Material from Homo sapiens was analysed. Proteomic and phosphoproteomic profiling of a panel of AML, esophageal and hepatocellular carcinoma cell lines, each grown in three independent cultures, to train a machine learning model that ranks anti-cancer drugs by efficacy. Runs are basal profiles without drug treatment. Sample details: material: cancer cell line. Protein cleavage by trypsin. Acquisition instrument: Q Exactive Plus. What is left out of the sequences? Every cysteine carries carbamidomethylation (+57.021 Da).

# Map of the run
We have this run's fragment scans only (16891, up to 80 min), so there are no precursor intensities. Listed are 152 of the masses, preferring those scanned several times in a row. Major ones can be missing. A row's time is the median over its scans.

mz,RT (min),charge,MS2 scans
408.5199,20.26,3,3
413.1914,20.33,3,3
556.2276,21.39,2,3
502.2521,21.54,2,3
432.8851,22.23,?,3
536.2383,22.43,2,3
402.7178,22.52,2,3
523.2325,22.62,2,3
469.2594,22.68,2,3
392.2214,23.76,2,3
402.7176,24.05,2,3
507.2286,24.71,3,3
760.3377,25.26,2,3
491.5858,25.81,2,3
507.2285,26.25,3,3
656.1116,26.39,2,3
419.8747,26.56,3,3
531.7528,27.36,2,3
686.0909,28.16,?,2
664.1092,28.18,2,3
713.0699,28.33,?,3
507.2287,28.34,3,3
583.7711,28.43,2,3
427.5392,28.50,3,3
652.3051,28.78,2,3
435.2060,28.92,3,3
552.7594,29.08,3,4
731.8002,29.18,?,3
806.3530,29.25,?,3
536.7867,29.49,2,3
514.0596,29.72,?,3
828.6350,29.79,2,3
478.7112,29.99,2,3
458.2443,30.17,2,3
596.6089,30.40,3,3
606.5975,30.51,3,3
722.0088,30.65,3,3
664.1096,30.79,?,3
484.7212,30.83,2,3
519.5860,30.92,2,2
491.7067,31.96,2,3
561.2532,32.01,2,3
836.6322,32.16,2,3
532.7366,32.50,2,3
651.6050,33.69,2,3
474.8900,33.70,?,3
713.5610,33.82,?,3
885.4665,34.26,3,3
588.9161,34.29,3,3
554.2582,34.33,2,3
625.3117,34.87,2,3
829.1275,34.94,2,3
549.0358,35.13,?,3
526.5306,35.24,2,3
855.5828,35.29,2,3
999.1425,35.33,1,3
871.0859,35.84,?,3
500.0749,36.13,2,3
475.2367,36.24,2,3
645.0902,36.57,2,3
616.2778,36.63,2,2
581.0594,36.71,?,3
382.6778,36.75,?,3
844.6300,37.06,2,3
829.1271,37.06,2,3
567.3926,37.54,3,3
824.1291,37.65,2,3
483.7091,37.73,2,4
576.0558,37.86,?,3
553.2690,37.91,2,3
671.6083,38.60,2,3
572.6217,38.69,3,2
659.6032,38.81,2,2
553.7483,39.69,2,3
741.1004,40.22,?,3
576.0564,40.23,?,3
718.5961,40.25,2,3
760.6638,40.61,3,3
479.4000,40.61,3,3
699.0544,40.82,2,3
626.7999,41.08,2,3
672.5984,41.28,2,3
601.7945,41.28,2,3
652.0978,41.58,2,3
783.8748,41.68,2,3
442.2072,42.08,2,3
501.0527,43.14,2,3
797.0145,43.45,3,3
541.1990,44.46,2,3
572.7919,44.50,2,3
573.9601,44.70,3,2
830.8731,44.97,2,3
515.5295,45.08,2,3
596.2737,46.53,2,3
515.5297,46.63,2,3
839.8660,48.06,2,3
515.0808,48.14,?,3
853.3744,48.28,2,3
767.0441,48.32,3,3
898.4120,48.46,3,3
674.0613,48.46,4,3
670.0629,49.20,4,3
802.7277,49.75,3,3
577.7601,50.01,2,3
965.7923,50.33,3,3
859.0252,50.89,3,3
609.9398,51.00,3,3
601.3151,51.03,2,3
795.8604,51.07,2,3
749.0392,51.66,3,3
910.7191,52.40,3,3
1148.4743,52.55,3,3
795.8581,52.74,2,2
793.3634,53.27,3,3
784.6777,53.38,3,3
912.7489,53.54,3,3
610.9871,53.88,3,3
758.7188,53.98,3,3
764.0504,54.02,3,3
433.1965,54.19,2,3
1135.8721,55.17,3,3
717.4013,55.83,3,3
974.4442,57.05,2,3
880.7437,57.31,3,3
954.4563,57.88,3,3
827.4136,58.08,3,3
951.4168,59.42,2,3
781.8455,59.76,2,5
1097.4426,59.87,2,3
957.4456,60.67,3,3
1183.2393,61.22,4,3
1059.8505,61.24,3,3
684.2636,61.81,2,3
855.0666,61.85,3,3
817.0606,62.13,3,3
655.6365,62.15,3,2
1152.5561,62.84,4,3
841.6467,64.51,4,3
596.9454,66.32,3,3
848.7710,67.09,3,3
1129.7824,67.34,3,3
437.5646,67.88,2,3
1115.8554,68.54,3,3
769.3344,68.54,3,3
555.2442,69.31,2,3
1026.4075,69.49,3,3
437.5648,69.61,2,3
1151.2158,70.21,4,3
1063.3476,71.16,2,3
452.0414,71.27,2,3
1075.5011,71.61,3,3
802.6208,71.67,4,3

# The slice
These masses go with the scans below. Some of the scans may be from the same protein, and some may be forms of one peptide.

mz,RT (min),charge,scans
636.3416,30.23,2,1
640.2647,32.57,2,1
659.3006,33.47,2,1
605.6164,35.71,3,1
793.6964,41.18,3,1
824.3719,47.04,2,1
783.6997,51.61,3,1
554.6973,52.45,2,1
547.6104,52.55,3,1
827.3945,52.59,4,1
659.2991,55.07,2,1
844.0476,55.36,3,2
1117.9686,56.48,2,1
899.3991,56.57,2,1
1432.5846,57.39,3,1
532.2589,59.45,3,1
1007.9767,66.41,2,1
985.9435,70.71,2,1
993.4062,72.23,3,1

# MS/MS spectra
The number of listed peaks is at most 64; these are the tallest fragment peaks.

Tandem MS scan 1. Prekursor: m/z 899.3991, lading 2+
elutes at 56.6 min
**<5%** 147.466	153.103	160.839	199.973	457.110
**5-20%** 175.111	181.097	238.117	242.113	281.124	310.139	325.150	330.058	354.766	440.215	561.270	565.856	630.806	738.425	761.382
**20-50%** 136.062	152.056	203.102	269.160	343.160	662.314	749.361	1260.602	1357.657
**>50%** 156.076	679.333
Possible identities:
  TTGT[Phospho]PPDSSLVTYELH (confidence 0.98)
Protein: Dynactin subunit 2 (DCTN2, Q13561)
Fragment assignments:
156.076: y1
203.102: b2
242.113: b3-H2O
269.160: y2
310.139: int PPD
343.160: b4-H3PO4
440.215: b5-H3PO4
561.270: y4
630.806: y11++
662.314: y5
679.333: y12++
749.361: y14-H3PO4++
761.382: y6
1260.602: y11
1357.657: y12

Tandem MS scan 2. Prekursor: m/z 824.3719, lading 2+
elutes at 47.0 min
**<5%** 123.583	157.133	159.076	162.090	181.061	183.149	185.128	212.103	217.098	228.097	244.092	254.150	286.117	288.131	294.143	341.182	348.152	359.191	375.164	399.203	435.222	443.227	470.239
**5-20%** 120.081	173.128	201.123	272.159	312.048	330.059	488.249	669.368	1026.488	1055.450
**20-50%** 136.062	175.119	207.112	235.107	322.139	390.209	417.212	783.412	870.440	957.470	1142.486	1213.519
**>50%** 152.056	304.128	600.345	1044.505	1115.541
Possible identities:
  SFSLASSSNS[Phospho]PISQR (confidence 0.99)
Protein: Oxysterol-binding protein-related protein 11 (OSBPL11, Q9BXB4)
Fragment assignments:
120.081: F immonium
157.133: int LA-CO
159.076: int AS
173.128: int SL-CO
175.119: y1
185.128: int LA
201.123: int SL
207.112: a2
217.098: b2-H2O
235.107: b2
254.150: int SLA-H2O
272.159: int SLA
294.143: a3
304.128: b3-H2O
322.139: b3
359.191: int SLAS
390.209: y3
417.212: b4-H2O
435.222: b4
488.249: b5-H2O
600.345: y5
669.368: y6-H3PO4
783.412: y7-H3PO4
870.440: y8-H3PO4
957.470: y9-H3PO4
1044.505: y10-H3PO4
1055.450: y9
1115.541: y11-H3PO4
1142.486: y10
1213.519: y11

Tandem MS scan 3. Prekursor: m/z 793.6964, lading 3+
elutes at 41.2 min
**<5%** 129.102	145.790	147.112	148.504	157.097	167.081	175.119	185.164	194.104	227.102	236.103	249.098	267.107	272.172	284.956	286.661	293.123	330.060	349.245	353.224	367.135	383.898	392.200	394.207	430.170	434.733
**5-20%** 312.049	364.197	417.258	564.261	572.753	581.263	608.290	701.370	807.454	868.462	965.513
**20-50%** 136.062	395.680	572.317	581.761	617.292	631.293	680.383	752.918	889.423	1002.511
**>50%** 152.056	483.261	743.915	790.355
Possible identities:
  NDHLTSTTSS[Phospho]PGVIVPESSENK (confidence 0.60)
  NDHLTSTTS[Phospho]SPGVIVPESSENK (confidence 0.15)
  NDHLTS[Phospho]TTSSPGVIVPESSENK (confidence 0.05)
  something else (confidence 0.20)
Protein: Geminin (GMNN, O75496), if the peptide is right
Fragment assignments for the first candidate:
129.102: y1-H2O
147.112: y1
367.135: b3
395.680: y7++
564.261: y5
581.263: b5
790.355: y7
889.423: y8
1002.511: y9

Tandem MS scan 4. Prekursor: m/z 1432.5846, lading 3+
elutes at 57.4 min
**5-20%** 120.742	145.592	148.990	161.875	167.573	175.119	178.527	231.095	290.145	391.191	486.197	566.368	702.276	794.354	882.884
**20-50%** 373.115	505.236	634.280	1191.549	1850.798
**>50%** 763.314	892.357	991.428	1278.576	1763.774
Possible identities:
  LSSSEETESTQCCPGS[Phospho]PVAQTESPCDLSSIVEEENTDR (confidence 0.30)
  LSSS[Phospho]EETESTQCCPGSPVAQTESPCDLSSIVEEENTDR (confidence 0.15)
  LSS[Phospho]SEETESTQCCPGSPVAQTESPCDLSSIVEEENTDR (confidence 0.10)
  LS[Phospho]SSEETESTQCCPGSPVAQTESPCDLSSIVEEENTDR (confidence 0.10)
  something else (confidence 0.35)
Protein: A-kinase anchor protein 13 (AKAP13, Q12802), if the peptide is right
Fragment assignments for the first candidate:
175.119: y1
231.095: int ET
290.145: y2
373.115: int PCD
391.191: y3
486.197: int PCDL
505.236: y4
634.280: y5
763.314: y6
892.357: y7
991.428: y8
1191.549: y10
1278.576: y11
1763.774: y15
1850.798: y16

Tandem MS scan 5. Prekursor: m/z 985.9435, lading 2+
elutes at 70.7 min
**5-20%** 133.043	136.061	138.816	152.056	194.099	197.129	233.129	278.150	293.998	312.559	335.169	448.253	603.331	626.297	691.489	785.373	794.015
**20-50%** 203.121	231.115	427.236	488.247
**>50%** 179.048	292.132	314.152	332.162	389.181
Possible identities:
  VMTIPYQPMPASS[Phospho]PVIC (confidence 0.65)
  VMTIPYQPMPAS[Phospho]SPVIC (confidence 0.15)
  VMTIPY[Phospho]QPMPASSPVIC (confidence 0.05)
  something else (confidence 0.15)
Protein: Poly(rC)-binding protein 1 (PCBP1, Q15365)
Fragment assignments for the first candidate:
133.043: C(cam) immonium
179.048: y1
197.129: int PV
203.121: a2
231.115: b2
292.132: y2
314.152: b3-H2O
332.162: b3
389.181: int PYQ
427.236: b4-H2O
488.247: y4

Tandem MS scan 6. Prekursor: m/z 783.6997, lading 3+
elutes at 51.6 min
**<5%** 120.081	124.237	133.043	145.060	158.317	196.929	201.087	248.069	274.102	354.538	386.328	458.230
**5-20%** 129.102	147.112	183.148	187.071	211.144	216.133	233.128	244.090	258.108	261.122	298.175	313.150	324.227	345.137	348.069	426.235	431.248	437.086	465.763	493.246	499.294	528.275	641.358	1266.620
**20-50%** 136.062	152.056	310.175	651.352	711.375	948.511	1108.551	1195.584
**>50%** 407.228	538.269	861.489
Possible identities:
  SKS[Phospho]TAALSGEAASCSPIIMPYK (confidence 0.50)
  SKST[Phospho]AALSGEAASCSPIIMPYK (confidence 0.35)
  S[Phospho]KSTAALSGEAASCSPIIMPYK (confidence 0.10)
Protein: Ensconsin (MAP7, Q14244)
Fragment assignments for the first candidate:
129.102: y1-H2O
133.043: C(cam) immonium
145.060: int SG
147.112: y1
183.148: int PI-CO
187.071: int GE
201.087: int EA
211.144: int PI
216.133: b2
248.069: int SC
258.108: int GEA
261.122: y4-NH3++
274.102: int SGE
298.175: int SPI
310.175: y2
324.227: int PII
345.137: int SGEA
407.228: y3
431.248: y7++
465.763: y8-H2O++
493.246: b11-H3PO4++
528.275: b6-H3PO4
538.269: y4
641.358: b7-H3PO4
651.352: y5
861.489: y7
1108.551: y9
1195.584: y10
1266.620: y11

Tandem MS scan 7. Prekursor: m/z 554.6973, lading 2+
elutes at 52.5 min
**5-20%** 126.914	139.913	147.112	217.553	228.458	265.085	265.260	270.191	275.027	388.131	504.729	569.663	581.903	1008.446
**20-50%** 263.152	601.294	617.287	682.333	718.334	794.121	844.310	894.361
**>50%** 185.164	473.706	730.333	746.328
Possible identities:
  RLM[Oxidation]S[Phospho]MEMD (confidence 0.55)
  RLMS[Phospho]M[Oxidation]EMD (confidence 0.35)
Protein: Prostaglandin F2 receptor negative regulator (PTGFRN, Q9P2B2)
Fragment assignments for the first candidate:
265.085: y2
270.191: b2
617.287: b5-H3PO4
746.328: b6-H3PO4
844.310: b6

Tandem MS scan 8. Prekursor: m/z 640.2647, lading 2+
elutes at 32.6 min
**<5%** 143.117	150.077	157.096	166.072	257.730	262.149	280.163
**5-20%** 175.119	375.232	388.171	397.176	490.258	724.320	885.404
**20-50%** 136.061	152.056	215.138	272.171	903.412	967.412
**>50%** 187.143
Possible identities:
  TLSSS[Phospho]SM[Oxidation]DLSR (confidence 0.45)
  TLS[Phospho]SSSM[Oxidation]DLSR (confidence 0.35)
  TLSS[Phospho]SSM[Oxidation]DLSR (confidence 0.20)
Protein: Kinesin light chain 2 (KLC2, Q9H0B6)
Fragment assignments for the first candidate:
175.119: y1
187.143: a2
215.138: b2
262.149: y2
375.232: y3
397.176: y7-H3PO4++
490.258: y4
724.320: y6
967.412: y9-H3PO4

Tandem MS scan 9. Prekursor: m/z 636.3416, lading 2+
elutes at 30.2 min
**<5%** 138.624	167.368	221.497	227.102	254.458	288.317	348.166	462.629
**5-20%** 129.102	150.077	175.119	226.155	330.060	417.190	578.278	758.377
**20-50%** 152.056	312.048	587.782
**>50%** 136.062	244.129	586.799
Possible identities: no reliable match

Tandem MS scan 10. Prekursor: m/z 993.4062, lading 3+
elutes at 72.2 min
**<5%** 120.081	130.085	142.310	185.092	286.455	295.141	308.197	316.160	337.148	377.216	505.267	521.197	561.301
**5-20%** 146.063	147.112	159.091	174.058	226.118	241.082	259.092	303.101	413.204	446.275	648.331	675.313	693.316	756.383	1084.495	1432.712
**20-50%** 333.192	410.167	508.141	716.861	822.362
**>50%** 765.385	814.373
Possible identities:
  [Acetyl]-MEEPQS[Phospho]DPSVEPPLSQET[Phospho]FSDLWK (confidence 0.35)
  [Acetyl]-MEEPQSDPS[Phospho]VEPPLSQET[Phospho]FSDLWK (confidence 0.25)
  [Acetyl]-MEEPQS[Phospho]DPSVEPPLS[Phospho]QETFSDLWK (confidence 0.15)
  [Acetyl]-MEEPQSDPS[Phospho]VEPPLS[Phospho]QETFSDLWK (confidence 0.10)
  something else (confidence 0.15)
Protein: Cellular tumor antigen p53 (TP53, P04637)
Fragment assignments for the first candidate:
120.081: F immonium
130.085: y1-NH3
146.063: a1
147.112: y1
159.091: W immonium
174.058: b1
185.092: int PS
226.118: int PQ
241.082: int EE-H2O
259.092: int EE
303.101: b2
308.197: int PPL
333.192: y2
413.204: int PSVE
446.275: y3
508.141: int PQS[Phospho]D
561.301: y4
648.331: y5
716.861: y12-H3PO4++
765.385: y13-H3PO4++
814.373: y13++
1432.712: y12-H3PO4

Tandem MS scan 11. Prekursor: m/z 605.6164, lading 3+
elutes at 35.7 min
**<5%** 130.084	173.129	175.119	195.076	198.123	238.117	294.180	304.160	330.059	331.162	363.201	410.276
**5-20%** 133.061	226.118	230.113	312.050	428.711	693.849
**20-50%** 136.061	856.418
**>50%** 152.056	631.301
Possible identities:
  TQTPPVS[Phospho]PAPQPTEER (confidence 0.90)
Protein: Src substrate cortactin (CTTN, Q14247)
Fragment assignments:
175.119: y1
198.123: int PQ-CO
226.118: int PQ
230.113: b2
294.180: int PPV
304.160: y2
331.162: b3
428.711: y7++
631.301: y5
693.849: y13-H3PO4++
856.418: y7

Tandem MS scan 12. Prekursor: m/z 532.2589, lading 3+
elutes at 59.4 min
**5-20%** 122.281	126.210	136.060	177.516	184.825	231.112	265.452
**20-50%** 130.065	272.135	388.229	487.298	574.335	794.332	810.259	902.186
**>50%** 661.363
Possible identities:
  LQLS[Phospho]PWESSVVNR (confidence 0.90)
Protein: Ensconsin (MAP7, Q14244)
Fragment assignments:
272.135: y2-NH3
388.229: y3
487.298: y4
574.335: y5
661.363: y6

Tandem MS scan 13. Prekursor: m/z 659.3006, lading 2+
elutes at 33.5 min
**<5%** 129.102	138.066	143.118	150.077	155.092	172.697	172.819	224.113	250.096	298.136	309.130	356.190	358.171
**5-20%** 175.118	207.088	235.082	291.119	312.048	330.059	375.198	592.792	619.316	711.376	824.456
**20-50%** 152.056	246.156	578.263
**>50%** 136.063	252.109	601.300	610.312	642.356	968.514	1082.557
Possible identities:
  HNGSLS[Phospho]PGLEAR (confidence 0.99)
Protein: 182 kDa tankyrase-1-binding protein (TNKS1BP1, Q9C0C2)
Fragment assignments:
175.118: y1
224.113: a2
235.082: b2-NH3
246.156: y2
252.109: b2
291.119: b3-H2O
309.130: b3
356.190: y7-H3PO4++
358.171: y3-NH3
375.198: y3
578.263: b6-H3PO4
610.312: parent-H3PO4++
642.356: y6
711.376: y7-H3PO4
824.456: y8-H3PO4
968.514: y10-H3PO4
1082.557: y11-H3PO4

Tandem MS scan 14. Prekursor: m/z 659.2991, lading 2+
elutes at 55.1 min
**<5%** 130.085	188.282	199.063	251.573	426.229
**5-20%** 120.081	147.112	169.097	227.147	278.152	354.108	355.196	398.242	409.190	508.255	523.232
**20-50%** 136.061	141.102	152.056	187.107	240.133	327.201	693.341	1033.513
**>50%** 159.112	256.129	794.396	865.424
Possible identities:
  SVS[Phospho]VATGLNMMK (confidence 0.98)
Protein: BAR/IMD domain-containing adapter protein 2-like 1 (BAIAP2L1, Q9UHR4)
Fragment assignments:
130.085: y1-NH3
147.112: y1
159.112: a2
169.097: b2-H2O
187.107: b2
256.129: b3-H3PO4
278.152: y2
354.108: b3
355.196: b4-H3PO4
409.190: y3
426.229: b5-H3PO4
523.232: y4
693.341: y6
794.396: y7
865.424: y8
1033.513: y10-H3PO4

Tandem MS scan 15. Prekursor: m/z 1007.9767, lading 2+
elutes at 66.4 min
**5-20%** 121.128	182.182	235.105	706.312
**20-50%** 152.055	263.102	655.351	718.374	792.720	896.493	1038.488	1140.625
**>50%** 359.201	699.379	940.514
Possible identities:
  DFLSNEASLGAIGT[Phospho]SLPSR (confidence 0.45)
  DFLSNEASLGAIGTS[Phospho]LPSR (confidence 0.40)
Protein: Ankyrin repeat and IBR domain-containing protein 1 (ANKIB1, Q9P2G1)
Fragment assignments for the first candidate:
235.105: a2
263.102: b2
359.201: y3
699.379: y7-H3PO4
706.312: b6
940.514: y10-H3PO4
1038.488: y10
1140.625: y12-H3PO4

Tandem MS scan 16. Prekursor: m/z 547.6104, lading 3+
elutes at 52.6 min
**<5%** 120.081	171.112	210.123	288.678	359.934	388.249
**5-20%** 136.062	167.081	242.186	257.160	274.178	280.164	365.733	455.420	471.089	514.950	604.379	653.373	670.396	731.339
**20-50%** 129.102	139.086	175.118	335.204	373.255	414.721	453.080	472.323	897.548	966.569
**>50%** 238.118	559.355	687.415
Possible identities:
  S[Phospho]PALKS[Phospho]PLQSVVVR (confidence 0.99)
Protein: Thyroid hormone receptor-associated protein 3 (THRAP3, Q9Y2W1)
Fragment assignments:
167.081: b2-H3PO4
175.118: y1
238.118: b3-H3PO4
242.186: int LK
257.160: y2-NH3
335.204: y6-H2O++
373.255: y3
472.323: y4
514.950: parent-H3PO4+++
559.355: y5
604.379: y11-H3PO4++
687.415: y6
897.548: y8
966.569: y9-H3PO4

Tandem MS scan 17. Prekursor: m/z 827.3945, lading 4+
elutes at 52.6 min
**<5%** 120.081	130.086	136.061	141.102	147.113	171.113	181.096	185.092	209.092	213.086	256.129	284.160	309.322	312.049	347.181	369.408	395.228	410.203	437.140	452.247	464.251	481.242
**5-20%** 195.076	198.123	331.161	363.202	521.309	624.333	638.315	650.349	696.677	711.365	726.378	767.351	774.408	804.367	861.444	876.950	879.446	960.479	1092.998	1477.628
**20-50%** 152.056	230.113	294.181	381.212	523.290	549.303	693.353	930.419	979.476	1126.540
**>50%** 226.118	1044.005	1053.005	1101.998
Possible identities:
  TQTPPVSPAPQPTEERLPSS[Phospho]PVYEDAASFK (confidence 0.75)
  TQTPPVSPAPQPTEERLPS[Phospho]SPVYEDAASFK (confidence 0.20)
Protein: Src substrate cortactin (CTTN, Q14247)
Fragment assignments for the first candidate:
120.081: F immonium
130.086: y1-NH3
147.113: y1
185.092: int SP
198.123: int PQ-CO
213.086: b2-NH3
226.118: int PQ
230.113: b2
256.129: int SPA
284.160: int PVS
294.181: y2
331.161: b3
363.202: y3-H2O
381.212: y3
395.228: int TPPV
410.203: b4-H2O
452.247: y4
523.290: y5
549.303: int PPVSPA
624.333: b6
638.315: y6
693.353: b7-H2O
711.365: b7
726.378: int PTEERL
767.351: y7
861.444: b9-H2O
930.419: y8
1053.005: y19-H3PO4++
1092.998: y19-H2O++
1101.998: y19++
1126.540: y10
1477.628: y13

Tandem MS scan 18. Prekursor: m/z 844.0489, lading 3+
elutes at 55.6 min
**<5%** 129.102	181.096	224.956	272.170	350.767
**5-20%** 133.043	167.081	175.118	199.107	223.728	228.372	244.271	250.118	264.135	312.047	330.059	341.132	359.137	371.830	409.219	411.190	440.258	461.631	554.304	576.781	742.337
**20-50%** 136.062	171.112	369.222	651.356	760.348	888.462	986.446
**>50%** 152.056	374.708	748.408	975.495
Possible identities:
  TPPDTTFPEPTCLSAS[Phospho]PPNAPPR (confidence 0.98)
Protein: Rho GTPase-activating protein 10 (ARHGAP10, A1A4S6)
Fragment assignments:
133.043: C(cam) immonium
171.112: a2
175.118: y1
181.096: b2-H2O
199.107: b2
272.170: y2
359.137: int PTC
369.222: y3
374.708: y7++
409.219: y8-H3PO4++
411.190: b4
440.258: y4
554.304: y5
651.356: y6
742.337: b7-H2O
748.408: y7
760.348: b7
888.462: y9-H3PO4
975.495: y10-H3PO4
986.446: b9

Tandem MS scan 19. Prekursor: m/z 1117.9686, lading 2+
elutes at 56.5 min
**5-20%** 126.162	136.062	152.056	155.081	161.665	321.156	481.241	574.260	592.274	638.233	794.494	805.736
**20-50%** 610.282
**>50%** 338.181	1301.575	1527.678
Possible identities:
  GPVS[Phospho]GTEPEPVYSMEAADYR (confidence 0.50)
  GPVSGT[Phospho]EPEPVYSMEAADYR (confidence 0.40)
Protein: Src substrate cortactin (CTTN, Q14247)
Fragment assignments for the first candidate:
155.081: b2
321.156: y2-NH3
338.181: y2
481.241: b6-H3PO4
610.282: b7-H3PO4
1301.575: y11
1527.678: y13

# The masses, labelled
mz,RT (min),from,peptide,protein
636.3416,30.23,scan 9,unknown,-
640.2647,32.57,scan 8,TLSSS[Phospho]SM[Oxidation]DLSR (site uncertain),KLC2
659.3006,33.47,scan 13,HNGSLS[Phospho]PGLEAR,TNKS1BP1
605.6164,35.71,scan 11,TQTPPVS[Phospho]PAPQPTEER,CTTN
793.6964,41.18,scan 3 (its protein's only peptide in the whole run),NDHLTSTTSS[Phospho]PGVIVPESSENK (uncertain),"GMNN, if the peptide is right (rests on one peptide)"
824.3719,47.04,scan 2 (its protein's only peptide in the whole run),SFSLASSSNS[Phospho]PISQR,OSBPL11 (rests on one peptide)
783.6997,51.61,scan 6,SKS[Phospho]TAALSGEAASCSPIIMPYK (site uncertain),MAP7
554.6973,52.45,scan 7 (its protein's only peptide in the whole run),RLM[Oxidation]S[Phospho]MEMD (site uncertain),PTGFRN (rests on one peptide)
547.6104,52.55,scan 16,S[Phospho]PALKS[Phospho]PLQSVVVR,THRAP3
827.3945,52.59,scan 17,TQTPPVSPAPQPTEERLPSS[Phospho]PVYEDAASFK (site uncertain),CTTN
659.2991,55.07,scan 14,SVS[Phospho]VATGLNMMK,BAIAP2L1
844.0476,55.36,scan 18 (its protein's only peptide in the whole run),TPPDTTFPEPTCLSAS[Phospho]PPNAPPR,ARHGAP10 (rests on one peptide)
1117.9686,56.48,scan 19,GPVS[Phospho]GTEPEPVYSMEAADYR (site uncertain),CTTN
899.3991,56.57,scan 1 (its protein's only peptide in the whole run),TTGT[Phospho]PPDSSLVTYELH,DCTN2 (rests on one peptide)
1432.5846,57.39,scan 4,LSSSEETESTQCCPGS[Phospho]PVAQTESPCDLSSIVEEENTDR (only a guess),"AKAP13, if the peptide is right"
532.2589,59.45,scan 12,LQLS[Phospho]PWESSVVNR,MAP7
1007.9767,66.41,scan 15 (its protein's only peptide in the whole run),DFLSNEASLGAIGT[Phospho]SLPSR (site uncertain),ANKIB1 (rests on one peptide)
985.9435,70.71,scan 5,VMTIPYQPMPASS[Phospho]PVIC (site uncertain),PCBP1
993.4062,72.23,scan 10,[Acetyl]-MEEPQS[Phospho]DPSVEPPLSQET[Phospho]FSDLWK (site uncertain),TP53

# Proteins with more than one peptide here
- Scans 6 and 12: 2 peptides of Ensconsin (MAP7, Q14244). These scans cover residues 216-228 and 240-261 of its 749 residues.
- Scans 11, 17 and 19: 3 peptides of Src substrate cortactin (CTTN, Q14247). These scans cover residues 399-428 and 435-454 of its 550 residues.